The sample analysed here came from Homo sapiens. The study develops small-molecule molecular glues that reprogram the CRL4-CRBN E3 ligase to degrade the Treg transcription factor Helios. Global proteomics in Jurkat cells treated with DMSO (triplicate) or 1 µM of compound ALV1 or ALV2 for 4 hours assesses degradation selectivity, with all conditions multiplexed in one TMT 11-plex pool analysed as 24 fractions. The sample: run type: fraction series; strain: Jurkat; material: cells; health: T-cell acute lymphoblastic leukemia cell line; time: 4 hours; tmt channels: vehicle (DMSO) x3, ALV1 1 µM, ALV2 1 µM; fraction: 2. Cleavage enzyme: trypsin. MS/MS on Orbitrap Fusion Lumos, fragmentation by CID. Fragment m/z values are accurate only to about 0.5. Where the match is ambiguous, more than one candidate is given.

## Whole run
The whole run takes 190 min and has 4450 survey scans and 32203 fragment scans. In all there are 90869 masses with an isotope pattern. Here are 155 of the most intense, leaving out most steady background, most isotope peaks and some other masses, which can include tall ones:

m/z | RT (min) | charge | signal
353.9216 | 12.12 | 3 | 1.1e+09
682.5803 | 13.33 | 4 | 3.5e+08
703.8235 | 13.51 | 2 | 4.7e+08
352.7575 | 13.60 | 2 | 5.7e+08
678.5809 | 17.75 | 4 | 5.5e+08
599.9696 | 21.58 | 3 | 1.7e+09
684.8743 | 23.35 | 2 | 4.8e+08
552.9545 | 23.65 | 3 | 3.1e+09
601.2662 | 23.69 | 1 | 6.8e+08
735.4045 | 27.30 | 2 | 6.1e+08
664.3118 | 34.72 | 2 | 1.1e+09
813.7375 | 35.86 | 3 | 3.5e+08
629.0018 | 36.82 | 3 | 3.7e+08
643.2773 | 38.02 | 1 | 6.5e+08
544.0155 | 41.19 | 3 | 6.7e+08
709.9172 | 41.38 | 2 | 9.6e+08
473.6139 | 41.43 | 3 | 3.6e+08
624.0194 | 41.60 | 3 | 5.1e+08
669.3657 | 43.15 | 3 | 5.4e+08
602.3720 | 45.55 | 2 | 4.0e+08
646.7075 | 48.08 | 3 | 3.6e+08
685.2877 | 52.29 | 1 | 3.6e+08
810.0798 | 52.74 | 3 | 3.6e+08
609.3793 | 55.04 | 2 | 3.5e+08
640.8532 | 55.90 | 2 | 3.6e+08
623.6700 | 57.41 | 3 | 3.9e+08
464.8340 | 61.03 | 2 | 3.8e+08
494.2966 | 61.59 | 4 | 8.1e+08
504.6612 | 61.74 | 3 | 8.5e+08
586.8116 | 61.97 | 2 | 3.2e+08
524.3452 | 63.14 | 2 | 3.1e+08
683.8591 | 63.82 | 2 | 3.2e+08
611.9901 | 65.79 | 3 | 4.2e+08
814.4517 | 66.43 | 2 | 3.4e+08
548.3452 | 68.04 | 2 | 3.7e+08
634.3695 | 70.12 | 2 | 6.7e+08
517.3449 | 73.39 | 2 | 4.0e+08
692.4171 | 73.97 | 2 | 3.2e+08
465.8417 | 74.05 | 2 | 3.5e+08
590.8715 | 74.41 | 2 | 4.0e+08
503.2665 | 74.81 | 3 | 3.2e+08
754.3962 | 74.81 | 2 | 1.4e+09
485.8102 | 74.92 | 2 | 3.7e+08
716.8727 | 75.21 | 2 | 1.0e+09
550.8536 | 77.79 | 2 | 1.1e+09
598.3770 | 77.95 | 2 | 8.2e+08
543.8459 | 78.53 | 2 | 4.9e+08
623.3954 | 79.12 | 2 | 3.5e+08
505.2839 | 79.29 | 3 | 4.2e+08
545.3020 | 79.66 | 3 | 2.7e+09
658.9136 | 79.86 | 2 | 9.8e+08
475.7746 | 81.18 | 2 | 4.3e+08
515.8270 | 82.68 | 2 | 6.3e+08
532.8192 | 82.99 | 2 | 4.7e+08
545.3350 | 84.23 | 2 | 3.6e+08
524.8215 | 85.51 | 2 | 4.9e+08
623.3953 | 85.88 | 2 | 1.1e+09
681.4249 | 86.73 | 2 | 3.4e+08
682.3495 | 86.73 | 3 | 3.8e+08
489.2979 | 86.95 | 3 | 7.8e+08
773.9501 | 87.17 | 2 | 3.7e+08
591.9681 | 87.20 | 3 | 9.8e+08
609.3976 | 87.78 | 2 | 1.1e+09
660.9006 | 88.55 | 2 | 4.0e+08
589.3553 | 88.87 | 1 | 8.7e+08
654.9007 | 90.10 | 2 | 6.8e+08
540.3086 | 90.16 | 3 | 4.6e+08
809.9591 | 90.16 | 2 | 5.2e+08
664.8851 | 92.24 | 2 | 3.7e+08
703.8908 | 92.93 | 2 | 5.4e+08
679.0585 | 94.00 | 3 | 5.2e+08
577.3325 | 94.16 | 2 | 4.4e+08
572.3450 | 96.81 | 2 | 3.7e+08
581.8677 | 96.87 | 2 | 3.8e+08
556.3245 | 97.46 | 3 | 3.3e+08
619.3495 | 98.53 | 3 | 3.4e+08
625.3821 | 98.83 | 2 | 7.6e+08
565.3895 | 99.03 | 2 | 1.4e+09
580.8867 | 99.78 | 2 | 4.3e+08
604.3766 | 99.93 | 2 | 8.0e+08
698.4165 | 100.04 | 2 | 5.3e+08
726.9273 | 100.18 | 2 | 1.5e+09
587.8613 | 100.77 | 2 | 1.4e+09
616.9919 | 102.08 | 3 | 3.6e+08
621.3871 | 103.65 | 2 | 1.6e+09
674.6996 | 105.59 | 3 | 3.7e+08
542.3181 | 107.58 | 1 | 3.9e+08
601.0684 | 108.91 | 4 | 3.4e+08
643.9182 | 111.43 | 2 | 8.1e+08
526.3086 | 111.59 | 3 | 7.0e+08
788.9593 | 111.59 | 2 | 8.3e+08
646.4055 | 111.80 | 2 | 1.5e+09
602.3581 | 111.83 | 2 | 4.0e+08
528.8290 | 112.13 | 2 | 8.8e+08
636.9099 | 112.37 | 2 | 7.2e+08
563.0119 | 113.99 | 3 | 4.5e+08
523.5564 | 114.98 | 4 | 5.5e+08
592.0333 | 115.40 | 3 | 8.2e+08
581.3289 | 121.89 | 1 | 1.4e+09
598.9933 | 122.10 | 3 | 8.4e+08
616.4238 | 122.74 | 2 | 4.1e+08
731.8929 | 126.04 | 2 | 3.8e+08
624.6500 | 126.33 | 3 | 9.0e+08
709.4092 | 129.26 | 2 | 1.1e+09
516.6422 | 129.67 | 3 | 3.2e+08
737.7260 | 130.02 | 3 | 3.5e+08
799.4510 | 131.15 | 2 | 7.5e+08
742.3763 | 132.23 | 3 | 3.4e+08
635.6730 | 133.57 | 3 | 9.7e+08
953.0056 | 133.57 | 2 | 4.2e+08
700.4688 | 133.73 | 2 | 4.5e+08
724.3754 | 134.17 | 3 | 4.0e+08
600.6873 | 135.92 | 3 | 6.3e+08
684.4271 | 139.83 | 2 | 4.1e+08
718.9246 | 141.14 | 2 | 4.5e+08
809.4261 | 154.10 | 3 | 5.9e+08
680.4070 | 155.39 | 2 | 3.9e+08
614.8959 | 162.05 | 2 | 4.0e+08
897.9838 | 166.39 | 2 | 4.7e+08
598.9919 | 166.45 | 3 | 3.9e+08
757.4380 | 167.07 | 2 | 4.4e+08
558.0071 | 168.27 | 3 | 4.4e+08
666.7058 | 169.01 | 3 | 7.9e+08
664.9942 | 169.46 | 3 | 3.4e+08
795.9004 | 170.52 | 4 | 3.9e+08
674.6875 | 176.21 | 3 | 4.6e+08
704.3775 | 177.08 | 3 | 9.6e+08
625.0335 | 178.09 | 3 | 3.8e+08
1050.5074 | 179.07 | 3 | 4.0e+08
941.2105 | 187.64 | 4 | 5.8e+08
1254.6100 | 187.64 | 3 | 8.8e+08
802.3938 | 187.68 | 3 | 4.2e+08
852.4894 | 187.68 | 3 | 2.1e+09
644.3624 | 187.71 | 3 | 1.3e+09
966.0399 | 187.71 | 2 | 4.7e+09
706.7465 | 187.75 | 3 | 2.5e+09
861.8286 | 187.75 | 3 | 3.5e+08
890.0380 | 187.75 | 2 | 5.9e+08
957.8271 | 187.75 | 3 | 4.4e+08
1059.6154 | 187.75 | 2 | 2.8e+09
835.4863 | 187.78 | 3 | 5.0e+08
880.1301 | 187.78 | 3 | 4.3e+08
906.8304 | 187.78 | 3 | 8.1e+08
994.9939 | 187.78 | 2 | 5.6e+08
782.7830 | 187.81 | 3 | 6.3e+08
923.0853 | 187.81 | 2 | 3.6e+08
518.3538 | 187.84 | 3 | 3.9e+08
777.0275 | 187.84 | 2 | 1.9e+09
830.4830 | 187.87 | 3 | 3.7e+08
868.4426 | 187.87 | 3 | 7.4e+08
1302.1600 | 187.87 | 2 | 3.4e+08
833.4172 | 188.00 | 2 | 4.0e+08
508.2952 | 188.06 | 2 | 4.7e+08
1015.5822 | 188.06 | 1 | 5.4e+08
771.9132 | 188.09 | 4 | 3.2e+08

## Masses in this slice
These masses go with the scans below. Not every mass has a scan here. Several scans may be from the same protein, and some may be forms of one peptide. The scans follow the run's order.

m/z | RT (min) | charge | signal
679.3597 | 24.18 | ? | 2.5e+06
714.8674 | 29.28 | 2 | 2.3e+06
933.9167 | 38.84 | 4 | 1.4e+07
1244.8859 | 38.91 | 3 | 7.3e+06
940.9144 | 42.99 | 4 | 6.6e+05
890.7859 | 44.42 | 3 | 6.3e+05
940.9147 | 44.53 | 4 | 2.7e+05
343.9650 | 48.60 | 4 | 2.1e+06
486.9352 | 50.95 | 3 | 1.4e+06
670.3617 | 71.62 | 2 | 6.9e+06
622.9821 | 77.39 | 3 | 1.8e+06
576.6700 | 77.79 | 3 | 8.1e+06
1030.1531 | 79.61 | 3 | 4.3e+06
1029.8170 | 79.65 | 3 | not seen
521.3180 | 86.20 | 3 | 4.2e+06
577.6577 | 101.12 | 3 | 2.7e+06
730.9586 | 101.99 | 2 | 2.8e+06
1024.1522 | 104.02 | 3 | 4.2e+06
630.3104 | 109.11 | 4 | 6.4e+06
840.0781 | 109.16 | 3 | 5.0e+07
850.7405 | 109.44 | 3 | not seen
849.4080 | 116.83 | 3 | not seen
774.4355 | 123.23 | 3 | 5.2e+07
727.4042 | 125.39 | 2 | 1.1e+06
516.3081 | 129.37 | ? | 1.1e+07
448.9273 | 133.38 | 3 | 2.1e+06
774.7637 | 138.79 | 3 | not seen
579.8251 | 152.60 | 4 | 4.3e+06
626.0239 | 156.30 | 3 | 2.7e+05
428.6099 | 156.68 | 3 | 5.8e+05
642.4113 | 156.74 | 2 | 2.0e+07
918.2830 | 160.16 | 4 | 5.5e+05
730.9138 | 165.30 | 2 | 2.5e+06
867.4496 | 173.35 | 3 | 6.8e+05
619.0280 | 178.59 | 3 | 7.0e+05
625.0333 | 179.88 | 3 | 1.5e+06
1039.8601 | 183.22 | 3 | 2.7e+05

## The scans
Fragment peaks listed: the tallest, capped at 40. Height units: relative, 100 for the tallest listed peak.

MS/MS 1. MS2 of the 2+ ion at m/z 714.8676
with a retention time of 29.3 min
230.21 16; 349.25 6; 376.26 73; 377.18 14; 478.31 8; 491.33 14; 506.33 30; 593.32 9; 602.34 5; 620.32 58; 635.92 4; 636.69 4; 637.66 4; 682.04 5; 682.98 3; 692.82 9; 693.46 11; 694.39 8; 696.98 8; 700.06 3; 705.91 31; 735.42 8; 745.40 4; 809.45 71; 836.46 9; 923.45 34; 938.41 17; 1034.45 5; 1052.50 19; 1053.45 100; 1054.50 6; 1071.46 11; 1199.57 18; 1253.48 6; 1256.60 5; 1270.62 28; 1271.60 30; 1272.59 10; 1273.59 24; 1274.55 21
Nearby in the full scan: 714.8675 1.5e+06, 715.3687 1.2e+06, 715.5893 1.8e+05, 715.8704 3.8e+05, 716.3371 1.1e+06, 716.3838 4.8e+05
Rank 1: [TMT6plex]-FESTDEDK[TMT6plex], 0.99
Protein: Chaperone Ric-8B (RIC8B, Q9NVN3)
Annotation: 1053.45 is b7, 376.26 is y1, 809.45 is b5, 620.32 is y3, 923.45 is y6, 705.91 is p-H2O++, 506.33 is b2, 1052.50 is y7, 938.41 is b6, 491.33 is y2, 836.46 is y5, 593.32 is b3, 694.39 is b4, 478.31 is a2, 735.42 is y4, 1054.50 is b7 isotope, 349.25 is a1, 1034.45 is y7-H2O, 602.34 is y3-H2O

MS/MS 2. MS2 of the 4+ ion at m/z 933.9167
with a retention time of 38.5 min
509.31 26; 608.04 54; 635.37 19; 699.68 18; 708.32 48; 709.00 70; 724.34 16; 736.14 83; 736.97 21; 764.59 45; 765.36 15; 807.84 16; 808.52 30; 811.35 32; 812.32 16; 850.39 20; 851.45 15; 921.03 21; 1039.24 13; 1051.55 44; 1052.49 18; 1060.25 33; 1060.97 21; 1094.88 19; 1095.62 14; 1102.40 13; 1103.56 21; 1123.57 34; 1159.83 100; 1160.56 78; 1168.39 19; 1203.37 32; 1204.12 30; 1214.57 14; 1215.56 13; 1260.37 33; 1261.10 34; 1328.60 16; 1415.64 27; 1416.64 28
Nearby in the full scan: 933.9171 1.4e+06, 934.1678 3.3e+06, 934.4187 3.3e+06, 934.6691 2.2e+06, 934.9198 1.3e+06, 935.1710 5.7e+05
Rank 1: [TMT6plex]-QGGYSQSNYNSPGSGQNYSGPPSSYQSSQGGYGR, 0.90
Protein: Interleukin enhancer-binding factor 3 (ILF3, Q12906)
Annotation: 1159.83 is y23++, 708.32 is b11++, 764.59 is y15++, 1051.55 is b8, 1260.37 is y25++, 1060.25 is b18++, 1203.37 is y24++, 811.35 is y8, 1416.64 is b11 isotope, 1415.64 is b11, 509.31 is y5, 1103.56 is b19++, 850.39 is b6, 635.37 is b4, 1052.49 is b8 isotope, 1328.60 is b10, 812.32 is y8 isotope, 807.84 is y16++, 724.34 is y7, 1214.57 is b9, 1102.40 is y10, 1215.56 is b9 isotope, 1039.24 is y20++

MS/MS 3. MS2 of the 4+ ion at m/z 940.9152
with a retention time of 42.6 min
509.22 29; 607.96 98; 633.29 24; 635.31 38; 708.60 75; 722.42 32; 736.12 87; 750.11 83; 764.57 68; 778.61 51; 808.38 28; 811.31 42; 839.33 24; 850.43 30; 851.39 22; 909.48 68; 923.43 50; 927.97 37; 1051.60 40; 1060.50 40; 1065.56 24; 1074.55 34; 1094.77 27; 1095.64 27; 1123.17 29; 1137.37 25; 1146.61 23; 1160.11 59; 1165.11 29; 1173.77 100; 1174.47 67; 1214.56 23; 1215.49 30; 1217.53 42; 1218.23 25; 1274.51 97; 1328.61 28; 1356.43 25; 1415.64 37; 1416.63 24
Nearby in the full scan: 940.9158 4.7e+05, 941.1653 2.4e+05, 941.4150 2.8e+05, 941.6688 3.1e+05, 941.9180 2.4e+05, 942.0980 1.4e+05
Rank 1: [TMT6plex]-QGGYSQSNYNSPGSGQNYSGPPSS[Formyl]YQSSQGGYGR, 0.10 / [TMT6plex]-QGGYSQSNYNSPGSGQNYSGPPSSYQS[Formyl]SQGGYGR, 0.05 / [TMT6plex]-QGGYSQSNYNSPGSGQNYSGPPSSYQSS[Formyl]QGGYGR, 0.05 / [TMT6plex]-QGGYSQSNYNSPGS[Formyl]GQNYSGPPSSYQSSQGGYGR, 0.05
Positional isomers that this scan does not fully resolve.
Protein: Interleukin enhancer-binding factor 3 (ILF3, Q12906), if the peptide is right
Annotation, assuming the first: 1173.77 is y23++, 1274.51 is y25++, 811.31 is y8, 1217.53 is y11, 1051.60 is b8, 635.31 is b4, 1415.64 is b11, 722.42 is b5, 850.43 is b6, 1123.17 is b20-H2O++, 509.22 is y5, 1328.61 is b10, 1094.77 is b19-H2O++, 1416.63 is b11 isotope, 1214.56 is b9

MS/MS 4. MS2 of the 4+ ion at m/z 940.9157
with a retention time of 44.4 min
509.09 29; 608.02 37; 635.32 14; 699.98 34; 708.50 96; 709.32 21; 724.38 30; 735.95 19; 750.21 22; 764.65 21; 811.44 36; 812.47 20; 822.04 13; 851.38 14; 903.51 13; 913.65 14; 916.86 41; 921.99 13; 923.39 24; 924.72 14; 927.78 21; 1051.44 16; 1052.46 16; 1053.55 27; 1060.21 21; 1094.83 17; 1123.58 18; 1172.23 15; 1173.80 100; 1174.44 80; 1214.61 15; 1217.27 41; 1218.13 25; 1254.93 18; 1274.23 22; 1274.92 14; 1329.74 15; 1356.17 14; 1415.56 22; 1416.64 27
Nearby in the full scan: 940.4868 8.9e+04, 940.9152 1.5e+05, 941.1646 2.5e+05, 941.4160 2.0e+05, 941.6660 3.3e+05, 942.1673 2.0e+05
Rank 1: [TMT6plex]-QGGYSQSNYNSPGSGQNYS[Formyl]GPPSSYQSSQGGYGR, 0.20 / [TMT6plex]-QGGYSQSNYNSPGSGQNYSGPPSS[Formyl]YQSSQGGYGR, 0.05 / [TMT6plex]-QGGYSQSNYNSPGSGQNYSGPPS[Formyl]SYQSSQGGYGR, 0.05
Positional isomers that this scan does not fully resolve.
Protein: Interleukin enhancer-binding factor 3 (ILF3, Q12906), if the peptide is right
Annotation, assuming the first: 1173.80 is y23++, 708.50 is b11++, 1217.27 is y24++, 608.02 is b9++, 811.44 is y8, 724.38 is y7, 509.09 is y5, 1415.56 is b11, 1274.23 is y25++, 1060.21 is b18++, 812.47 is y8 isotope, 735.95 is y14++, 1051.44 is b8, 1214.61 is b9, 635.32 is b4, 903.51 is y17++, 822.04 is y16++

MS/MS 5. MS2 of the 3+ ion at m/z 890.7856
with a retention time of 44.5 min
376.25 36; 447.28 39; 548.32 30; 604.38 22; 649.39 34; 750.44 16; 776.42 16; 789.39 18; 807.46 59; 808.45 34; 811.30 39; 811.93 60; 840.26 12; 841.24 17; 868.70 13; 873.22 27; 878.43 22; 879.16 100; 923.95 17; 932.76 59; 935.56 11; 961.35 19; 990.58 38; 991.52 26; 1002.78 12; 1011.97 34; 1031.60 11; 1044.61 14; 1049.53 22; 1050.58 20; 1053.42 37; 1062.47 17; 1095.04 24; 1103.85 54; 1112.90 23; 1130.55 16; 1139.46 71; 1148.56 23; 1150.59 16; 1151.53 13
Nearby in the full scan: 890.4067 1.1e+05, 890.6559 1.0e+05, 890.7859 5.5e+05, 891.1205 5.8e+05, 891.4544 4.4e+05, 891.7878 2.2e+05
Rank 1: [TMT6plex]-SSSISGEIC[Carbamidomethyl]GSQQAGGGAGTTTAK[TMT6plex], 0.99
Protein: Regulating synaptic membrane exocytosis protein 3 (RIMS3, Q9UJD0)
Annotation: 807.46 is y6, 932.76 is b18++, 811.30 is b14++, 447.28 is y2, 990.58 is y19++ or b8, 376.25 is y1 or a2, 1011.97 is b20++, 808.45 is y6 isotope, 649.39 is y4, 548.32 is y3, 1112.90 is b22++, 878.43 is y7, 604.38 is b4, 1049.53 is y10, 789.39 is y6-H2O, 1062.47 is b21++, 841.24 is y16++, 750.44 is y5, 1150.59 is b9, 1151.53 is b9 isotope, 868.70 is b16++, 1031.60 is y10-H2O, 935.56 is y8

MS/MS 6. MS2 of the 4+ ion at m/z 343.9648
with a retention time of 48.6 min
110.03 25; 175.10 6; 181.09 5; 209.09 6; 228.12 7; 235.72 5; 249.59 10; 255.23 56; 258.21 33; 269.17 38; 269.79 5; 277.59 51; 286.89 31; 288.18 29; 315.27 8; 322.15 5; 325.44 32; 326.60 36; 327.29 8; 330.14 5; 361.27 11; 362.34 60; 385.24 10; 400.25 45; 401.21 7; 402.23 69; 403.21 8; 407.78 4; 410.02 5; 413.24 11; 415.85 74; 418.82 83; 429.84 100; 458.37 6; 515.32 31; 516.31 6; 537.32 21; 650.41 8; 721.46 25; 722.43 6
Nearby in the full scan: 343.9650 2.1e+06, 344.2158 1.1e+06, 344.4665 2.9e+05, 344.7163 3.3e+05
Rank 1: [TMT6plex]-IGHIAHLNLR, 0.99
Protein: tRNA (guanine(37)-N(1))-methyltransferase (TRMT5, Q32P41)
Annotation: 429.84 is b6++, 418.82 is y7++, 402.23 is y3, 362.34 is y6++, 400.25 is b2, 269.17 is b3++, 326.60 is y5++, 258.21 is y4++, 325.44 is y8+++, 515.32 is y4, 286.89 is b6+++, 288.18 is y2, 110.03 is imm. H, 721.46 is b5, 537.32 is b3, 361.27 is b5++, 385.24 is y3-NH3, 650.41 is b4, 403.21 is y3 isotope, 315.27 is a1, 401.21 is b2 isotope, 722.43 is b5 isotope, 516.31 is y4 isotope, 175.10 is y1

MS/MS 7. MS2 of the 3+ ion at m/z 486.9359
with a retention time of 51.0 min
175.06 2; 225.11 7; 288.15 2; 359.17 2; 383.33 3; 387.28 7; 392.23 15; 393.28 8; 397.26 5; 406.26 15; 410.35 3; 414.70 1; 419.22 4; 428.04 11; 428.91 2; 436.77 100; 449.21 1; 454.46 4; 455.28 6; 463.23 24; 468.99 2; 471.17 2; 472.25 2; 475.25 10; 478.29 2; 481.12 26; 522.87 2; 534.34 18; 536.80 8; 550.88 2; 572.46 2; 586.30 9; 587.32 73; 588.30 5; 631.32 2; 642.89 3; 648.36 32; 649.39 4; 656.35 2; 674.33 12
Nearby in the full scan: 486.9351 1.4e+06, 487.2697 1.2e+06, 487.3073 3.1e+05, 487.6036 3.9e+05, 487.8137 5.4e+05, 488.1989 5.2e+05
Rank 1: [TMT6plex]-EIDSHNFVIR, 0.99
Protein: CMP-N-acetylneuraminate-poly-alpha-2,8-sialyltransferase (ST8SIA4, Q92187)
Annotation: 436.77 is y7++, 587.32 is b3, 648.36 is y5, 481.12 is p-H2O+++, 463.23 is b6++, 534.34 is y4, 406.26 is b5++, 674.33 is b4, 586.30 is b8++, 536.80 is b7++, 387.28 is y3, 397.26 is b5-H2O++, 588.30 is b3 isotope, 649.39 is y5 isotope, 642.89 is b9++, 175.06 is y1, 656.35 is b4-H2O, 472.25 is b2, 359.17 is b1

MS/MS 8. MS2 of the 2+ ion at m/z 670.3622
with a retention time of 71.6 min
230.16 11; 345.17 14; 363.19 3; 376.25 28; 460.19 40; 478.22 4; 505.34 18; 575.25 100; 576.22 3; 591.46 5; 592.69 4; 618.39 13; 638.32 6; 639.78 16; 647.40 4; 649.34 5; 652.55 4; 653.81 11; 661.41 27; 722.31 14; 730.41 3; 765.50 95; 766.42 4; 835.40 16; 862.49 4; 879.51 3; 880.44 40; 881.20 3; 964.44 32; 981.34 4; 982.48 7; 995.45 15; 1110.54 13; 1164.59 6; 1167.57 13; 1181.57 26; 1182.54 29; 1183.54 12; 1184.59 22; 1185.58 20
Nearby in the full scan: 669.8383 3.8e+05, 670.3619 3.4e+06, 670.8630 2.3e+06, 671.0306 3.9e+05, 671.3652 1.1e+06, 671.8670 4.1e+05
Rank 1: [TMT6plex]-DDDFLEK[TMT6plex], 0.90 / [TMT6plex]-DDDFIEK[TMT6plex], 0.05
These differ only by I and L, which have the same mass.
Protein: Activating transcription factor 7-interacting protein 1 (ATF7IP, Q6VMQ6) (or a close relative)
Annotation, assuming the first: 575.25 is b3, 765.50 is y4, 460.19 is b2, 880.44 is y5, 964.44 is b6, 376.25 is y1, 661.41 is p-H2O++, 505.34 is y2, 835.40 is b5, 995.45 is y6, 722.31 is b4, 345.17 is b1, 618.39 is y3, 766.42 is y4 isotope, 862.49 is y5-H2O, 576.22 is b3 isotope

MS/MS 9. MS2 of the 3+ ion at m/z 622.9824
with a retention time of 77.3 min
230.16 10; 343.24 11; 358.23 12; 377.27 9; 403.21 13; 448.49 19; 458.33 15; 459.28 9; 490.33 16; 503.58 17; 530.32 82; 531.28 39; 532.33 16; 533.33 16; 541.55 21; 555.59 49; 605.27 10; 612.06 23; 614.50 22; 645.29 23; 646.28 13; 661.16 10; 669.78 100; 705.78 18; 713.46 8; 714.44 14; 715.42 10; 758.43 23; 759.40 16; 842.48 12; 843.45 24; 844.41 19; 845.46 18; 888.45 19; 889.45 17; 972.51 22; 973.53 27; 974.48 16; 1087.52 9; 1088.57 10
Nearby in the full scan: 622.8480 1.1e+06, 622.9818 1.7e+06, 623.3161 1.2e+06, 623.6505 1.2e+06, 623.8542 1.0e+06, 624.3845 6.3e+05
Rank 1: [TMT6plex]-LDAWEQHLDPNSGR, 0.99
Protein: Rho GTPase-activating protein 9 (ARHGAP9, Q9BRR9)
Annotation: 669.78 is y11++ or b9++, 530.32 is y5, 555.59 is b7++, 531.28 is y5 isotope, 645.29 is y6, 612.06 is b8++, 758.43 is y7, 972.51 is b6, 448.49 is y8++, 705.78 is y12++, 458.33 is b2, 646.28 is y6 isotope, 343.24 is b1

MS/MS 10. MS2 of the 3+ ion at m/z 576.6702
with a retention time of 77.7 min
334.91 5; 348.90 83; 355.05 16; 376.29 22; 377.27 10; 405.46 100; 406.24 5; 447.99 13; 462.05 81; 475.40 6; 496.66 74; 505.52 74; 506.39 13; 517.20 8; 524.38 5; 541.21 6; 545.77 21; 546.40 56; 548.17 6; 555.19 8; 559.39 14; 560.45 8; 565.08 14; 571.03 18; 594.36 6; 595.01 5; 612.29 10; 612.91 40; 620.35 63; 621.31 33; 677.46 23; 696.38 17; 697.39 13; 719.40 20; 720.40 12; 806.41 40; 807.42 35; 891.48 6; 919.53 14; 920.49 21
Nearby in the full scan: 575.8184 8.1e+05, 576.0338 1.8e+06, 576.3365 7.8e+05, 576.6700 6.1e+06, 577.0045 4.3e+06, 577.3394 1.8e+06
Rank 1: [TMT6plex]-ESIHILSVDEK[TMT6plex], 0.99
Protein: CWF19-like protein 2 (CWF19L2, Q2TBE0)
Annotation: 405.46 is b5++, 348.90 is b4++, 462.05 is b6++, 505.52 is b7++, 620.35 is y3, 806.41 is y5, 621.31 is y3 isotope, 376.29 is y1, 545.77 is b8-H2O++, 719.40 is y4, 571.03 is p-H2O+++, 696.38 is b4, 919.53 is y6, 559.39 is b3, 720.40 is y4 isotope, 612.29 is b9++, 555.19 is b8++

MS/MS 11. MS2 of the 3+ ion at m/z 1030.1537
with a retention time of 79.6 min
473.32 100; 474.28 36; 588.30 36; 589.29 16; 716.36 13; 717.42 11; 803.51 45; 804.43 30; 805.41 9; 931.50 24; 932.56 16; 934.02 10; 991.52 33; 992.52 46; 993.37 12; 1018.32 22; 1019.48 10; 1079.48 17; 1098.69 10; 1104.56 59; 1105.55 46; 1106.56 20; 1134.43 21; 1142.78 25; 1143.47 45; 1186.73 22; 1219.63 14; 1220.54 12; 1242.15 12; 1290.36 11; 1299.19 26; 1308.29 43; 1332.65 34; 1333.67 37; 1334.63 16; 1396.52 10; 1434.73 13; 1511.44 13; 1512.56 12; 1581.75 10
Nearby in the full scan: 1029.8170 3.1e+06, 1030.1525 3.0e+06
Rank 1: [TMT6plex]-ATGSDSSGVIDLTM[Oxidation]DDEESGASQDPK[TMT6plex] with an M+2 precursor, 0.90
Protein: Activating transcription factor 7-interacting protein 1 (ATF7IP, Q6VMQ6)
Annotation: 473.32 is y2, 1104.56 is b10, 1105.55 is b10 isotope, 803.51 is y5, 474.28 is y2 isotope, 588.30 is y3, 1332.65 is b12, 991.52 is b9, 804.43 is y5 isotope, 1142.78 is b21++, 931.50 is y7, 589.29 is y3 isotope, 932.56 is y7 isotope, 1219.63 is b11, 716.36 is y4, 1220.54 is b11 isotope

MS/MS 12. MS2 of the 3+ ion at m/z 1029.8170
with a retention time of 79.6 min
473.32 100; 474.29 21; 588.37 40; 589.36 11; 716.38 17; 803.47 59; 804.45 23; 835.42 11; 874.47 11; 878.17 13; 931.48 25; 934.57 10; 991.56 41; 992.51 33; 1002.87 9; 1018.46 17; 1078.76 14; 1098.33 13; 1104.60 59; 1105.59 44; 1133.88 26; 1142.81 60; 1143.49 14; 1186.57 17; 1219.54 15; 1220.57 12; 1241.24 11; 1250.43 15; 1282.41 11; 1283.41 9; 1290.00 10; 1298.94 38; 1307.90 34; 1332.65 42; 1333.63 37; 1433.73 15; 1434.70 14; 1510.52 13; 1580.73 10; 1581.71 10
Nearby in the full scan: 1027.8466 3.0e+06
Rank 1: [TMT6plex]-ATGSDSSGVIDLTM[Oxidation]DDEESGASQDPK[TMT6plex] with an M+1 precursor, 0.99
Protein: Activating transcription factor 7-interacting protein 1 (ATF7IP, Q6VMQ6)
Annotation: 473.32 is y2, 1142.81 is b21++, 803.47 is y5, 1104.60 is b10, 1105.59 is b10 isotope, 1332.65 is b12, 991.56 is b9, 588.37 is y3, 1333.63 is b12 isotope, 1307.90 is b24++, 931.48 is y7, 804.45 is y5 isotope, 474.29 is y2 isotope, 716.38 is y4, 1018.46 is y8, 1219.54 is b11, 1433.73 is b13, 1250.43 is b23++, 1434.70 is b13 isotope, 1078.76 is b19++, 1098.33 is y18++ or b20-H2O++, 878.17 is y14++, 1220.57 is b11 isotope, 1241.24 is b23-H2O++, 589.36 is y3 isotope, 874.47 is y6, 835.42 is b7, 934.57 is y15++, 1580.73 is b14, 1581.71 is b14 isotope

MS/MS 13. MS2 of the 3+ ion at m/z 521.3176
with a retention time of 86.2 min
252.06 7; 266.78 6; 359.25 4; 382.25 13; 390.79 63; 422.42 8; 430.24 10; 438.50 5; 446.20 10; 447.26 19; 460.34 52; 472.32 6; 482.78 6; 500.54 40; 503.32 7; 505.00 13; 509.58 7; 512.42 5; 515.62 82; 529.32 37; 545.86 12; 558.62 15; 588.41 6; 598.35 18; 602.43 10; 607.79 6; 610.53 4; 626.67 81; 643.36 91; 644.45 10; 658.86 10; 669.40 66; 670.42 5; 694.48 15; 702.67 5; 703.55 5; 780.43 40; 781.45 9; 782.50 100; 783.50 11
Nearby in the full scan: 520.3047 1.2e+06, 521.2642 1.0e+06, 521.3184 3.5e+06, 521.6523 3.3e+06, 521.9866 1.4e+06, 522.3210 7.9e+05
Rank 1: [TMT6plex]-LSPAALHNGLLAR, 0.99
Protein: Fibrosin-1-like protein (FBRSL1, Q9HCM7)
Annotation: 782.50 is b6, 643.36 is y6, 515.62 is p-H2O+++, 669.40 is b5, 390.79 is y7++, 460.34 is b7++, 780.43 is y7, 529.32 is y5, 447.26 is y8++, 598.35 is b4, 694.48 is b12++, 545.86 is b9++, 783.50 is b6 isotope, 658.86 is b11++, 644.45 is y6 isotope, 602.43 is b10++, 430.24 is b2, 781.45 is y7 isotope, 482.78 is y9++, 472.32 is y4, 670.42 is b5 isotope, 359.25 is y3, 610.53 is y12++

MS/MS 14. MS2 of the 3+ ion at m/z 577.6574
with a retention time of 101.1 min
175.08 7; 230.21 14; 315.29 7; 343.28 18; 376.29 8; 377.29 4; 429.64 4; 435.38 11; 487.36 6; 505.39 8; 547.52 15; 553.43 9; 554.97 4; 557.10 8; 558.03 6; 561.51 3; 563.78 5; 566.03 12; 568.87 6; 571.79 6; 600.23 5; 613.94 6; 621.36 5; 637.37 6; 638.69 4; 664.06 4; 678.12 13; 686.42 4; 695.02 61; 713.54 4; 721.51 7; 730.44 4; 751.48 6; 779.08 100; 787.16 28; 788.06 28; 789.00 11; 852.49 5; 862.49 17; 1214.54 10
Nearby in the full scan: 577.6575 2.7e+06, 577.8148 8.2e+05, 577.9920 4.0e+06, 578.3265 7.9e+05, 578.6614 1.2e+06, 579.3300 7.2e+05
Rank 1: [TMT6plex]-LPLC[Carbamidomethyl]RPQFLSDR, 0.95
Protein: Kelch-like protein 18 (KLHL18, O94889)
Annotation: 779.08 is b11++, 695.02 is y11++, 343.28 is b1, 862.49 is y7, 678.12 is b9++, 435.38 is b5++, 553.43 is b3, 315.29 is a1, 175.08 is y1, 721.51 is b10++, 571.79 is p-H2O+++, 637.37 is y5, 621.36 is b8++, 852.49 is b5-NH3, 713.54 is b4

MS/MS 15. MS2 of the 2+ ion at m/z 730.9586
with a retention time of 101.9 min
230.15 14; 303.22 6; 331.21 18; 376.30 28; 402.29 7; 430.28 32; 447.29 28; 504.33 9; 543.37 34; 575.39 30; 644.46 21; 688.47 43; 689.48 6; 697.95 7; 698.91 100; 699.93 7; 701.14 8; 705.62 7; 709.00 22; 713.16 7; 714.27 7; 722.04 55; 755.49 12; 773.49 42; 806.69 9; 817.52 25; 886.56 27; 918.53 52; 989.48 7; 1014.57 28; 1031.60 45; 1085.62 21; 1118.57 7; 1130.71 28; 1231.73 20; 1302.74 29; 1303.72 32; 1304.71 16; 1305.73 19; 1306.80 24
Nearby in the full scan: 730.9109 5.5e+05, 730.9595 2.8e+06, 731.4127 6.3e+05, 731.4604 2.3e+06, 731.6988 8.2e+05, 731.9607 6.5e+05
Rank 1: [TMT6plex]-TVLTELQAK[TMT6plex], 0.99
Protein: Activating transcription factor 7-interacting protein 1 (ATF7IP, Q6VMQ6)
Annotation: 722.04 is p-H2O++, 918.53 is y6, 1031.60 is y7, 688.47 is y4, 773.49 is b5, 543.37 is b3, 430.28 is b2, 575.39 is y3, 447.29 is y2, 1130.71 is y8, 1014.57 is b7, 376.30 is y1, 886.56 is b6, 817.52 is y5, 644.46 is b4, 1085.62 is b8, 331.21 is b1, 755.49 is b5-H2O, 402.29 is a2, 689.48 is y4 isotope, 303.22 is a1

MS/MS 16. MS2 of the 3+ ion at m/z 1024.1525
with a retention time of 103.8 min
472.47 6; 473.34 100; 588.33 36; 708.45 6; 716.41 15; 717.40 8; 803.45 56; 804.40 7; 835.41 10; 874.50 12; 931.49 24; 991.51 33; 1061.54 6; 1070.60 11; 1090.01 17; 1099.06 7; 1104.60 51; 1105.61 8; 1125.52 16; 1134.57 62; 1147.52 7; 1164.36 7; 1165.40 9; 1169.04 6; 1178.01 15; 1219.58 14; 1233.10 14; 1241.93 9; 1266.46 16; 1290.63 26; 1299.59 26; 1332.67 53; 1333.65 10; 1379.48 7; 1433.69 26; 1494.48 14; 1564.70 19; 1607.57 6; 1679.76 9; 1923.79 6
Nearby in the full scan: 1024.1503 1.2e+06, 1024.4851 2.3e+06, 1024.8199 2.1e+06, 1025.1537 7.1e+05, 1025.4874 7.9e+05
Rank 1: [TMT6plex]-ATGSDSSGVIDLTMDDEESGASQDPK[TMT6plex], 0.99
Protein: Activating transcription factor 7-interacting protein 1 (ATF7IP, Q6VMQ6)
Annotation: 473.34 is y2, 1134.57 is b21++, 803.45 is y5, 1332.67 is b12, 1104.60 is b10, 588.33 is y3, 991.51 is b9, 1299.59 is b24++, 1433.69 is b13, 1290.63 is b24-H2O++, 931.49 is y7, 1564.70 is b14, 1090.01 is y18++ or b20-H2O++, 1125.52 is b21-H2O++, 1178.01 is b22++, 716.41 is y4, 1233.10 is b23-H2O++, 1219.58 is b11, 874.50 is y6, 1070.60 is b19++, 835.41 is b7, 1333.65 is b12 isotope, 1679.76 is b15, 1241.93 is b23++, 1105.61 is b10 isotope, 804.40 is y5 isotope, 1147.52 is y9, 1099.06 is b20++, 1923.79 is b17, 1169.04 is b22-H2O++, 1061.54 is b19-H2O++, 708.45 is b13-H2O++

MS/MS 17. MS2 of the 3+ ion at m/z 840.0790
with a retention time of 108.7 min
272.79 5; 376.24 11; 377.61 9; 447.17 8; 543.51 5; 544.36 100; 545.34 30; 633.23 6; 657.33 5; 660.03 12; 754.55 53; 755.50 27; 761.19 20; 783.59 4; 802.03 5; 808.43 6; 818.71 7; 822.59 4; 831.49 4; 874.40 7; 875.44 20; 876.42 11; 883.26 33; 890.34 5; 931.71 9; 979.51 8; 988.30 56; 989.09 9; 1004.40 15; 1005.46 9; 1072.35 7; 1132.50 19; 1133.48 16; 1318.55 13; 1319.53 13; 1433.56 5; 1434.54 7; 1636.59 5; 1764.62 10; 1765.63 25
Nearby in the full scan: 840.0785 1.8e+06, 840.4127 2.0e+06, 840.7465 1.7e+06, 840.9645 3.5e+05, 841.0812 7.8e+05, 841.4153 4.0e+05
Rank 1: [TMT6plex]-AADC[Carbamidomethyl]EVEQWDSDEPIPAK[TMT6plex], 0.99
Protein: Glyoxylate reductase/hydroxypyruvate reductase (GRHPR, Q9UBQ7)
Annotation: 544.36 is y3, 988.30 is b15++, 754.55 is y5, 883.26 is b13++, 545.34 is y3 isotope, 755.50 is y5 isotope, 875.44 is b6, 761.19 is b11++, 1132.50 is b8, 1133.48 is b8 isotope, 1004.40 is b7, 1318.55 is b9, 1319.53 is b9 isotope, 660.03 is b9++, 876.42 is b6 isotope, 376.24 is y1, 1764.62 is b13, 931.71 is b14++, 377.61 is y5++, 1005.46 is b7 isotope, 447.17 is y2, 1072.35 is b17++, 818.71 is b12++, 272.79 is y3++, 543.51 is y8++, 657.33 is y4, 1433.56 is b10, 822.59 is y12++

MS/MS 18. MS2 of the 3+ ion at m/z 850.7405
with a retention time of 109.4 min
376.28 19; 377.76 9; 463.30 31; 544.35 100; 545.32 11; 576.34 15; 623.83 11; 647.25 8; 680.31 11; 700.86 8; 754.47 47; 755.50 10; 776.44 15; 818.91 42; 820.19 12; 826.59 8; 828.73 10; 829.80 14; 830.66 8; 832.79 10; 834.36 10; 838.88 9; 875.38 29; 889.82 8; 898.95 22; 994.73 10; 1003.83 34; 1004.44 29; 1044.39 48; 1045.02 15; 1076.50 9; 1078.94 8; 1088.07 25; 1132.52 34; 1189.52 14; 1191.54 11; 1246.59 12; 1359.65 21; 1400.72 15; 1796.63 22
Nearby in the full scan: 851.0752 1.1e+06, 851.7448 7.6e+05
Rank 1: [TMT6plex]-AADC[Carbamidomethyl]EVEQW[Dioxidation]DSDEPIPAK[TMT6plex], 0.35
Protein: Glyoxylate reductase/hydroxypyruvate reductase (GRHPR, Q9UBQ7), if the peptide is right
Annotation: 544.35 is y3, 754.47 is y5, 1003.83 is b15++, 1132.52 is b8, 1004.44 is b7, 875.38 is b6, 1088.07 is b17++, 898.95 is b13++, 1796.63 is b13, 376.28 is y1, 1400.72 is y10-H2O, 776.44 is b5, 545.32 is y3 isotope, 834.36 is b12++, 755.50 is y5 isotope, 377.76 is y5++, 838.88 is y12++, 700.86 is y10-H2O++, 889.82 is b13-H2O++, 1078.94 is b17-H2O++, 647.25 is b4

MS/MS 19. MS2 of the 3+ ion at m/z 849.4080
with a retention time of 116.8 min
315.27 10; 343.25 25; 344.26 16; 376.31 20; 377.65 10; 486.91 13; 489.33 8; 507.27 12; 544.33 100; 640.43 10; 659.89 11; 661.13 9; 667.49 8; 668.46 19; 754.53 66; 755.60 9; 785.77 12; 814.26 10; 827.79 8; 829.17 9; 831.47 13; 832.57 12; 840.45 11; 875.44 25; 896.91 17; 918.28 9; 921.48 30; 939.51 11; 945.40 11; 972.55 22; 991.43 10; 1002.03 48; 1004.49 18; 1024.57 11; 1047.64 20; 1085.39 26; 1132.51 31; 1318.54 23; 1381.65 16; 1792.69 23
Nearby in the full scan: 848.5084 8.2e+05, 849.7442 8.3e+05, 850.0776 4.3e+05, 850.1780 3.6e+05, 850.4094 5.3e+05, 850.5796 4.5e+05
Rank 1: [TMT6plex]-AADC[Carbamidomethyl]EVEQWDS[Formyl]DEPIPAK[TMT6plex], 0.35
Protein: Glyoxylate reductase/hydroxypyruvate reductase (GRHPR, Q9UBQ7), if the peptide is right
Annotation: 544.33 is y3, 754.53 is y5, 1002.03 is b15++, 1132.51 is b8, 875.44 is b6, 1318.54 is b9, 1792.69 is b13, 376.31 is y1, 1004.49 is b7, 896.91 is b13++, 945.40 is b14++, 659.89 is b9++, 640.43 is y4-NH3, 755.60 is y5 isotope

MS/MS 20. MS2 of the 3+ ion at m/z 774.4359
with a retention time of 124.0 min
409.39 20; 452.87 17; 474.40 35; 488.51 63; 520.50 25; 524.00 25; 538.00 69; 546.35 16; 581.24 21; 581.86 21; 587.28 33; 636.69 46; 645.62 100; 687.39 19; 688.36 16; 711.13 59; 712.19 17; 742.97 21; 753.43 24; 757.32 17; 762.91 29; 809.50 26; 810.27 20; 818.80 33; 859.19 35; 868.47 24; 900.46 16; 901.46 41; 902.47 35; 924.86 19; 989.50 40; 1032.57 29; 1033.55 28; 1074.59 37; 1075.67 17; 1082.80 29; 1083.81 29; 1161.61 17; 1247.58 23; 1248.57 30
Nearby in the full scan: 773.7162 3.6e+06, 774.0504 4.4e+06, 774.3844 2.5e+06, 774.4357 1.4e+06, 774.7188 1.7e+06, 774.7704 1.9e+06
Rank 1: [TMT6plex]-K[TMT6plex]TESAVSQMQSVIELGR, 0.99
Protein: Isoleucine--tRNA ligase, cytoplasmic (IARS1, P41252)
Annotation: 645.62 is b8++, 538.00 is b6++, 488.51 is b5++, 711.13 is b9++, 901.46 is y8, 989.50 is b14++, 1074.59 is b6, 474.40 is y4, 587.28 is y5, 818.80 is b11++, 1032.57 is y9, 809.50 is b11-H2O++, 1247.58 is y11, 581.24 is y10++ or b7++, 409.39 is b3++, 924.86 is b13++, 452.87 is b4++, 1161.61 is b7, 1075.67 is b6 isotope

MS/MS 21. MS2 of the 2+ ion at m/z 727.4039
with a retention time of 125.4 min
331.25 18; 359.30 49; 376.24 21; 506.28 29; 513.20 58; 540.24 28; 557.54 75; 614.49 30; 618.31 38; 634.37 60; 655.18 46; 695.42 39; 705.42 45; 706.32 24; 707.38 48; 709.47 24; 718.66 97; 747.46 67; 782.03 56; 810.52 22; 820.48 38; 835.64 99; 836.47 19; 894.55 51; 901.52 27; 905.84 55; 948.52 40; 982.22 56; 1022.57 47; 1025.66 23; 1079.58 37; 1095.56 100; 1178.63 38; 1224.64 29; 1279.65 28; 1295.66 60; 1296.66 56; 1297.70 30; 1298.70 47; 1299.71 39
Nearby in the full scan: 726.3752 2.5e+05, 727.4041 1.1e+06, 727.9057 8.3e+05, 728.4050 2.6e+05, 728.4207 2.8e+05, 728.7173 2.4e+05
Rank 1: [TMT6plex]-EFQLFQGVTR, 0.99
Protein: tRNA (cytidine(32)/guanosine(34)-2'-O)-methyltransferase (FTSJ1, Q9UET6)
Annotation: 1095.56 is y9, 718.66 is p-H2O++, 747.46 is b4, 634.37 is b3, 894.55 is b5, 359.30 is b1, 707.38 is y6, 1022.57 is b6, 948.52 is y8, 1178.63 is b8, 820.48 is y7, 1079.58 is b7, 506.28 is b2, 1279.65 is b9, 331.25 is a1

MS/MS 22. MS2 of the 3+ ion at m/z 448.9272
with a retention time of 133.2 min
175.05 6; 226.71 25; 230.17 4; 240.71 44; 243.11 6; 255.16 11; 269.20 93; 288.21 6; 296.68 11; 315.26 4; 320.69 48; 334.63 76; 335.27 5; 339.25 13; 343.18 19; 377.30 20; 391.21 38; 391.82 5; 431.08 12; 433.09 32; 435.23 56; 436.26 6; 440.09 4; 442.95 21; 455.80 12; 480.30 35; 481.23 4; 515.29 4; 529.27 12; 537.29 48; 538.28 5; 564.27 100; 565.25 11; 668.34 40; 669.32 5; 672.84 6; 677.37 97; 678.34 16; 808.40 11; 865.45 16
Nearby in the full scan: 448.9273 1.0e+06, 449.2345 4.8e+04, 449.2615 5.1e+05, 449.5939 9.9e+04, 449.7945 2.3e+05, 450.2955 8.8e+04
Rank 1: [TMT6plex]-LHGMLEFLR, 0.99
Protein: E3 ubiquitin-protein ligase RFWD3 (RFWD3, Q6PCD5)
Annotation: 564.27 is y4, 677.37 is y5, 269.20 is b3++, 334.63 is b4++, 435.23 is y3, 537.29 is b3, 240.71 is b2++, 668.34 is b4, 391.21 is b5++, 480.30 is b2, 433.09 is y7++, 442.95 is p-H2O+++, 343.18 is b1, 678.34 is y5 isotope, 865.45 is y7, 339.25 is y5++, 529.27 is b7++, 455.80 is b6++, 565.25 is y4 isotope, 808.40 is y6, 175.05 is y1, 288.21 is y2, 436.26 is y3 isotope, 669.32 is b4 isotope, 538.28 is b3 isotope, 315.26 is a1, 481.23 is b2 isotope

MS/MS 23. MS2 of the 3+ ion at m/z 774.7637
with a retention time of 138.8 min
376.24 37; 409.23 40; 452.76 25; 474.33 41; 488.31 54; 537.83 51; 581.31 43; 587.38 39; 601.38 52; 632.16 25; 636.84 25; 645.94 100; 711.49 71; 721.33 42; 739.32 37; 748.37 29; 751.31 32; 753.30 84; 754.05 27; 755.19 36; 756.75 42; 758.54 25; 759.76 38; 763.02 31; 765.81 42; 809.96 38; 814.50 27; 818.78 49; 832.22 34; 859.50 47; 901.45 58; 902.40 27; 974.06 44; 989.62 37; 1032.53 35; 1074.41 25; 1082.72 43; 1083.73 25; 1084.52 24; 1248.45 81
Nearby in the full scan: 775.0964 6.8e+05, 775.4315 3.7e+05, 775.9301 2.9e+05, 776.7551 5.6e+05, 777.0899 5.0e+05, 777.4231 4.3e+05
Compared with scan 20, the neutral mass is about 0.98 Da heavier. Shared peaks include scan 20's b6++, b8++, b9++, b11++, b14++, y4, y8 and y9.
Rank 1: [TMT6plex]-K[TMT6plex]TESAVSQ[Deamidated]MQSVIELGR, 0.95
Protein: Isoleucine--tRNA ligase, cytoplasmic (IARS1, P41252)
Annotation: 645.94 is b8++, 753.30 is y14++, 1248.45 is y11, 711.49 is b9++, 901.45 is y8, 488.31 is b5++, 537.83 is b6++, 818.78 is b11++, 581.31 is y10++ or b7++, 474.33 is y4, 409.23 is b3++, 587.38 is y5 or b1, 989.62 is b14++, 1032.53 is y9, 902.40 is y8 isotope, 636.84 is b8-H2O++, 452.76 is b4++, 1074.41 is b16++ or b6

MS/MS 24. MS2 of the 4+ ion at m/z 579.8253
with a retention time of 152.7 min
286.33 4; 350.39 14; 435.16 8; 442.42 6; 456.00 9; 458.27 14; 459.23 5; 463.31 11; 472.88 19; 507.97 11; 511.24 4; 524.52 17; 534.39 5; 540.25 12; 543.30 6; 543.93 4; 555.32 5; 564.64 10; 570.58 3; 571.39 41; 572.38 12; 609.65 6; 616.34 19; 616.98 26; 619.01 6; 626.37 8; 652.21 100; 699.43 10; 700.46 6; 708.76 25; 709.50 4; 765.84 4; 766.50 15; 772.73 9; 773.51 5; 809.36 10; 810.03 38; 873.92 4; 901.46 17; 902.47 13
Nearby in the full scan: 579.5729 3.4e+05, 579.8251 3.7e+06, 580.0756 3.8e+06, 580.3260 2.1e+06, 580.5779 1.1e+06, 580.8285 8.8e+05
Rank 1: [TMT6plex]-DLIQSDIAALHHFYSK[TMT6plex], 0.99
Protein: N-lysine methyltransferase SMYD2 (SMYD2, Q9NRG4)
Annotation: 652.21 is y9++, 571.39 is b3, 708.76 is y10++, 616.34 is y8++, 472.88 is y10+++, 901.46 is b6, 524.52 is y6++, 458.27 is b2, 350.39 is b4++, 902.47 is b6 isotope, 540.25 is y12+++, 572.38 is b3 isotope, 463.31 is y2, 507.97 is b7++, 564.64 is b13+++, 809.36 is y12++, 699.43 is b4, 772.73 is b12++, 456.00 is y5++, 626.37 is y3, 700.46 is b4 isotope, 459.23 is b2 isotope, 765.84 is y11++, 873.92 is y13++

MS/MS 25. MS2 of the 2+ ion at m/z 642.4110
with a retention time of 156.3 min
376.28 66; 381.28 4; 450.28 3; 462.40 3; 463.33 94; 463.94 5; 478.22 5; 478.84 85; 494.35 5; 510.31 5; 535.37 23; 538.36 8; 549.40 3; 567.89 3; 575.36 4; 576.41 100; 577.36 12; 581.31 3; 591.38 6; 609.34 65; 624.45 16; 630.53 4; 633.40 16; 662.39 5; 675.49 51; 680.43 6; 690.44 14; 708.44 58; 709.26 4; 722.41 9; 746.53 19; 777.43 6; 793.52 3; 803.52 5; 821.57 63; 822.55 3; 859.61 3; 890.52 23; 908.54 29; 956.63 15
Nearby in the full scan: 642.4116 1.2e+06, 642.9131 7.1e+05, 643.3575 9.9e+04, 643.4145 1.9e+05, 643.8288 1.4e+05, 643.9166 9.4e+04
Rank 1: VDLPLAVLSK[TMT6plex], 0.99
Protein: dCTP pyrophosphatase 1 (DCTPP1, Q9H773)
Annotation: 576.41 is y3, 463.33 is y2, 478.84 is y7++, 376.28 is y1, 609.34 is b6, 821.57 is b8, 708.44 is b7, 675.49 is y4, 908.54 is b9, 890.52 is b9-H2O, 535.37 is y8++, 746.53 is y5, 633.40 is p-H2O++, 956.63 is y7, 690.44 is b7-H2O, 577.36 is y3 isotope, 538.36 is b5, 591.38 is b6-H2O, 680.43 is a7, 803.52 is b8-H2O, 510.31 is a5, 709.26 is b7 isotope, 859.61 is y6, 793.52 is a8, 822.55 is b8 isotope

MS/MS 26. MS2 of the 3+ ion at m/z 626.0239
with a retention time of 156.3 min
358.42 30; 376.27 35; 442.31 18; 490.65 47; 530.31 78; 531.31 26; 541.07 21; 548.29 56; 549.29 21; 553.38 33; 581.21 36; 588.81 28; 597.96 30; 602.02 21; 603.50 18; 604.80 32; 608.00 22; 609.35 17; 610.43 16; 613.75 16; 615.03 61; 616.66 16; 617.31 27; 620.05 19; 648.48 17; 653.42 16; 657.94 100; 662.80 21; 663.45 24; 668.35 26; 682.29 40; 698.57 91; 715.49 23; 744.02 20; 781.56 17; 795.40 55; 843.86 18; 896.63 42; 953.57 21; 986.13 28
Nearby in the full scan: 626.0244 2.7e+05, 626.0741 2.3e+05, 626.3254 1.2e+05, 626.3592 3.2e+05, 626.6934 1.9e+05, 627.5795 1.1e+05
Rank 1: unknown

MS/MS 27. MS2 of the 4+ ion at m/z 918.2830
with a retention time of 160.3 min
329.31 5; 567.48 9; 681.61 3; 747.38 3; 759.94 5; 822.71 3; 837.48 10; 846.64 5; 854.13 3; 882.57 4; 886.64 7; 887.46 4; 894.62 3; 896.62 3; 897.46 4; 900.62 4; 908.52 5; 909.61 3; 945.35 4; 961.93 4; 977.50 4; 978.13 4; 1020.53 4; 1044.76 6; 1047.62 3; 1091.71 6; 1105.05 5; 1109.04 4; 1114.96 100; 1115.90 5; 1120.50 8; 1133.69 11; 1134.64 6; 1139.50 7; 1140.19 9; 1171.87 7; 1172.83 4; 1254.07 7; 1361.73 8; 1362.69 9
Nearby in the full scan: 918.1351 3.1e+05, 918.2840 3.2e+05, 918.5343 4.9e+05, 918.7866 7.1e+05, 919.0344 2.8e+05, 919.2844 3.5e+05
Rank 1: no confident match

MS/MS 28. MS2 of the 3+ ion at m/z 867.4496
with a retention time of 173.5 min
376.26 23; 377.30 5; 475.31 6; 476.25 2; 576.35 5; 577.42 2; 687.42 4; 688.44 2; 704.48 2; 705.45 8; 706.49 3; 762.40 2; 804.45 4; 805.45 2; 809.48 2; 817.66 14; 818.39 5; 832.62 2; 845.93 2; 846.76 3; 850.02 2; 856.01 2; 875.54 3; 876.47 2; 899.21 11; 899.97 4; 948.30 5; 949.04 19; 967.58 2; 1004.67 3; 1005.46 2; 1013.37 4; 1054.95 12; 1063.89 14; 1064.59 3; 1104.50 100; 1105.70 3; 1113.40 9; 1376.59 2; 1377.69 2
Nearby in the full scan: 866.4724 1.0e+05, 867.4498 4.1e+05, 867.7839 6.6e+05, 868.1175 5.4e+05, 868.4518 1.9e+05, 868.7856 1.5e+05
Rank 1: [TMT6plex]-QAWFIENEEQEYVQ[Deamidated]TVK[TMT6plex], 0.90
Protein: Annexin A1 (ANXA1, P04083)
Annotation: 1104.50 is b16-H2O++, 376.26 is y1, 1063.89 is b15++, 817.66 is b11++, 1054.95 is b15-H2O++ or b15-NH3++, 899.21 is b12++, 705.45 is y4, 475.31 is y2, 576.35 is y3, 948.30 is b13++, 377.30 is y1 isotope, 687.42 is y4-H2O, 804.45 is y5, 875.54 is b5, 706.49 is y4 isotope, 1004.67 is b6, 805.45 is y5 isotope, 476.25 is y2 isotope, 577.42 is y3 isotope, 876.47 is b5 isotope, 967.58 is y6, 1377.69 is b9 isotope, 688.44 is y4-H2O isotope, 1376.59 is b9, 762.40 is b4

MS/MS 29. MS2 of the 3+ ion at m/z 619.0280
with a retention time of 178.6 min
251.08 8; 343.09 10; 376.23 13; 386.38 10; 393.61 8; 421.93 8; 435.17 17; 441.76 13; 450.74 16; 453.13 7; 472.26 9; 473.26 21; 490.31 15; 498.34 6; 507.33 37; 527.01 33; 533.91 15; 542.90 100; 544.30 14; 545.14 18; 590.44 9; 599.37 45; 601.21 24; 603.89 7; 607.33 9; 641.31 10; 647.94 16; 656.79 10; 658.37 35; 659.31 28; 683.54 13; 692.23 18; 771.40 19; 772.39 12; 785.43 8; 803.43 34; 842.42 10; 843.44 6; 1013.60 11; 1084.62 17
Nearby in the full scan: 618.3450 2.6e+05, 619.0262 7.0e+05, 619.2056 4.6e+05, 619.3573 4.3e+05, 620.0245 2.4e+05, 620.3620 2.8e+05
Rank 1: [TMT6plex]-LFPDTPLALD[Dehydrated]ANK[TMT6plex], 0.90
Protein: Interleukin enhancer-binding factor 3 (ILF3, Q12906)
Annotation: 542.90 is b8++, 599.37 is b9++, 507.33 is b7++, 658.37 is y4, 803.43 is b5, 527.01 is y8++, 473.26 is y2-NH3 or b2-NH3, 771.40 is y5, 1084.62 is b8, 450.74 is b6++, 647.94 is b10++, 490.31 is y2 or b2, 533.91 is b8-H2O++, 544.30 is y3-NH3, 441.76 is b6-H2O++, 376.23 is y1, 683.54 is y11++ or b11++, 772.39 is y5 isotope, 1013.60 is b7, 386.38 is y5++, 842.42 is y6, 641.31 is y4-NH3, 590.44 is b9-H2O++, 472.26 is b2-H2O or y2-H2O, 421.93 is y6++, 785.43 is b5-H2O, 498.34 is b7-H2O++, 843.44 is y6 isotope

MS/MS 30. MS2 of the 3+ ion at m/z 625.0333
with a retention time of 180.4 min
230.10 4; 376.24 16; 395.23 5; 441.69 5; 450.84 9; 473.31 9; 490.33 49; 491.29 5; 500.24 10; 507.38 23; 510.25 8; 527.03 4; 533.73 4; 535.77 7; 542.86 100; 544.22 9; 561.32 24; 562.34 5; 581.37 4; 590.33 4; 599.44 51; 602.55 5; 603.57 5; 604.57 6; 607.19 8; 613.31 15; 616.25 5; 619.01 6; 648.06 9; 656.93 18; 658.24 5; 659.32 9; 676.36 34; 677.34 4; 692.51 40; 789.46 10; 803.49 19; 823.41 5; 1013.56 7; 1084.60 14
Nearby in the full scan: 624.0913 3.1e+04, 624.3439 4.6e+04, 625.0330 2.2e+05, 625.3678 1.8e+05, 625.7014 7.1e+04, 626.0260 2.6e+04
Against scan 29, the neutral mass is about 18.02 Da heavier. Recurring here: that scan's b5, b6++, b7, b7++, b8, b8++, b9++ and y1. Shifted by that mass, divided by the ion's charge: scan 29's b10++ to 656.93, y4 to 676.36, y5 to 789.46, y5++ to 395.23, y8++ to 535.77.
Rank 1: [TMT6plex]-LFPDTPLALDANK[TMT6plex], 0.99
Protein: Interleukin enhancer-binding factor 3 (ILF3, Q12906)
Annotation: 542.86 is b8++, 599.44 is b9++, 490.33 is y2 or b2, 692.51 is y11++ or b11++, 676.36 is y4, 561.32 is y3, 507.38 is b7++, 803.49 is b5, 656.93 is b10++, 376.24 is y1, 1084.60 is b8, 789.46 is y5, 473.31 is y2-NH3, 450.84 is b6++, 659.32 is y4-NH3, 544.22 is y3-NH3, 648.06 is b10-H2O++, 1013.56 is b7, 535.77 is y8++, 619.01 is p-H2O+++, 395.23 is y5++, 562.34 is y3 isotope, 441.69 is b6-H2O++, 590.33 is b9-H2O++, 533.73 is b8-H2O++, 677.34 is y4 isotope

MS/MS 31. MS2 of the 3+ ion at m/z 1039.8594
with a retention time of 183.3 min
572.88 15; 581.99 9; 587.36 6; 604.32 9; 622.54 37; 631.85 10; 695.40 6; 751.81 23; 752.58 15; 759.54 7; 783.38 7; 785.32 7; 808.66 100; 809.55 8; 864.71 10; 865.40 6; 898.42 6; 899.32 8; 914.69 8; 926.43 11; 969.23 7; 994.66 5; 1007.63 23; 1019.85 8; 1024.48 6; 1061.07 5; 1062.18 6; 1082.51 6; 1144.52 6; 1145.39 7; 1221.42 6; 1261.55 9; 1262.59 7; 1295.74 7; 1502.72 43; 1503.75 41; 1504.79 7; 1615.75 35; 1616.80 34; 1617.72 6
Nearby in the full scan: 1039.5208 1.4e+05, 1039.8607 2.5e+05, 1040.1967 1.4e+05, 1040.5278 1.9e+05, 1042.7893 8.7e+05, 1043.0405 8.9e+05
Rank 1: [TMT6plex]-NENPVDYTVQIPPSTTYAIT[Phospho]PMK[TMT6plex], 0.95
Protein: Interleukin enhancer-binding factor 3 (ILF3, Q12906)
Annotation: 808.66 is y12++, 1502.72 is b11, 1503.75 is b11 isotope, 1615.75 is y12, 1616.80 is y12 isotope, 751.81 is b11++, 1007.63 is p-H3PO4+++, 864.71 is y13++, 1261.55 is b9, 604.32 is y3, 581.99 is b8++, 1262.59 is b9 isotope, 785.32 is y4, 783.38 is b5, 759.54 is y12-H3PO4++, 1144.52 is b8-H2O

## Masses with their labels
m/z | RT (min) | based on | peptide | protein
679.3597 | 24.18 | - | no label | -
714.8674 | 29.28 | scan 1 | [TMT6plex]-FESTDEDK[TMT6plex] | RIC8B
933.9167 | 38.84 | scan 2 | [TMT6plex]-QGGYSQSNYNSPGSGQNYSGPPSSYQSSQGGYGR | ILF3
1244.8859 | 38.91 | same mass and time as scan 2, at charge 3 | [TMT6plex]-QGGYSQSNYNSPGSGQNYSGPPSSYQSSQGGYGR | ILF3
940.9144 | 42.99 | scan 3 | [TMT6plex]-QGGYSQSNYNSPGSGQNYSGPPSS[Formyl]YQSSQGGYGR (only a guess) | ILF3, if the peptide is right
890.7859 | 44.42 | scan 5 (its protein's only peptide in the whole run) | [TMT6plex]-SSSISGEIC[Carbamidomethyl]GSQQAGGGAGTTTAK[TMT6plex] | RIMS3 (rests on one peptide)
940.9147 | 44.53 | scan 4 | [TMT6plex]-QGGYSQSNYNSPGSGQNYS[Formyl]GPPSSYQSSQGGYGR (only a guess) | ILF3, if the peptide is right
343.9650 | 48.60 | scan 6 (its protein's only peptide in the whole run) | [TMT6plex]-IGHIAHLNLR | TRMT5 (rests on one peptide)
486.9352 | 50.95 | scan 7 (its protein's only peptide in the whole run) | [TMT6plex]-EIDSHNFVIR | ST8SIA4 (rests on one peptide)
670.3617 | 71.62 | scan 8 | [TMT6plex]-DDDFLEK[TMT6plex] | ATF7IP (or a close relative)
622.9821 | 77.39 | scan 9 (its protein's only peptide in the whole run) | [TMT6plex]-LDAWEQHLDPNSGR | ARHGAP9 (rests on one peptide)
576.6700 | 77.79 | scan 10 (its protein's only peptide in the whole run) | [TMT6plex]-ESIHILSVDEK[TMT6plex] | CWF19L2 (rests on one peptide)
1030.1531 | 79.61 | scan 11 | [TMT6plex]-ATGSDSSGVIDLTM[Oxidation]DDEESGASQDPK[TMT6plex] with an M+2 precursor | ATF7IP
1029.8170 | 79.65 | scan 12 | [TMT6plex]-ATGSDSSGVIDLTM[Oxidation]DDEESGASQDPK[TMT6plex] with an M+1 precursor | ATF7IP
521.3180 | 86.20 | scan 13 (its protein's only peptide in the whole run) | [TMT6plex]-LSPAALHNGLLAR | FBRSL1 (rests on one peptide)
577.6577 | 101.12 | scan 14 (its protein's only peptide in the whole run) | [TMT6plex]-LPLC[Carbamidomethyl]RPQFLSDR | KLHL18 (rests on one peptide)
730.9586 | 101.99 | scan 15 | [TMT6plex]-TVLTELQAK[TMT6plex] | ATF7IP
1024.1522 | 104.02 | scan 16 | [TMT6plex]-ATGSDSSGVIDLTMDDEESGASQDPK[TMT6plex] | ATF7IP
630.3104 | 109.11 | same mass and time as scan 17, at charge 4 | [TMT6plex]-AADC[Carbamidomethyl]EVEQWDSDEPIPAK[TMT6plex] | GRHPR
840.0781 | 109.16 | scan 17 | [TMT6plex]-AADC[Carbamidomethyl]EVEQWDSDEPIPAK[TMT6plex] | GRHPR
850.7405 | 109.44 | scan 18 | [TMT6plex]-AADC[Carbamidomethyl]EVEQW[Dioxidation]DSDEPIPAK[TMT6plex] (only a guess) | GRHPR, if the peptide is right
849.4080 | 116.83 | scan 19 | [TMT6plex]-AADC[Carbamidomethyl]EVEQWDS[Formyl]DEPIPAK[TMT6plex] (only a guess) | GRHPR, if the peptide is right
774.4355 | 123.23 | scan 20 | [TMT6plex]-K[TMT6plex]TESAVSQMQSVIELGR | IARS1
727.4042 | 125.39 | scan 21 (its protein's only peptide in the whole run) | [TMT6plex]-EFQLFQGVTR | FTSJ1 (rests on one peptide)
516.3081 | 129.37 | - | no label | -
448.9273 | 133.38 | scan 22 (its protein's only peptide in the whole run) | [TMT6plex]-LHGMLEFLR | RFWD3 (rests on one peptide)
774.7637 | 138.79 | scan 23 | [TMT6plex]-K[TMT6plex]TESAVSQ[Deamidated]MQSVIELGR | IARS1
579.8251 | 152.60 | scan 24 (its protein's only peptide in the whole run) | [TMT6plex]-DLIQSDIAALHHFYSK[TMT6plex] | SMYD2 (rests on one peptide)
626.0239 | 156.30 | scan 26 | no label | -
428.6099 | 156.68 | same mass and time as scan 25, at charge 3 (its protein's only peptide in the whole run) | VDLPLAVLSK[TMT6plex] | DCTPP1 (rests on one peptide)
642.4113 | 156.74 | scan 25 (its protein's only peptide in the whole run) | VDLPLAVLSK[TMT6plex] | DCTPP1 (rests on one peptide)
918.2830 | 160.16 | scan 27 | no label | -
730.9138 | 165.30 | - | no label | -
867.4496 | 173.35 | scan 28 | [TMT6plex]-QAWFIENEEQEYVQ[Deamidated]TVK[TMT6plex] | ANXA1
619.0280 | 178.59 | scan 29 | [TMT6plex]-LFPDTPLALD[Dehydrated]ANK[TMT6plex] | ILF3
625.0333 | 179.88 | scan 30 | [TMT6plex]-LFPDTPLALDANK[TMT6plex] | ILF3
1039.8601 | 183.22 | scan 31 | [TMT6plex]-NENPVDYTVQIPPSTTYAIT[Phospho]PMK[TMT6plex] | ILF3

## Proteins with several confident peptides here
- Scans 2, 29, 30 and 31: 3 peptides of Interleukin enhancer-binding factor 3 (ILF3, Q12906). These scans cover residues 349-371, 588-600 and 850-883 of its 894 residues. Scans 3 and 4 may belong here too.
- Scans 8, 11, 12, 15 and 16: 3 peptides of Activating transcription factor 7-interacting protein 1 (ATF7IP, Q6VMQ6). These scans cover residues 313-319, 637-645 and 958-983 of its 1270 residues. 1 of the peptides could also come from a close relative.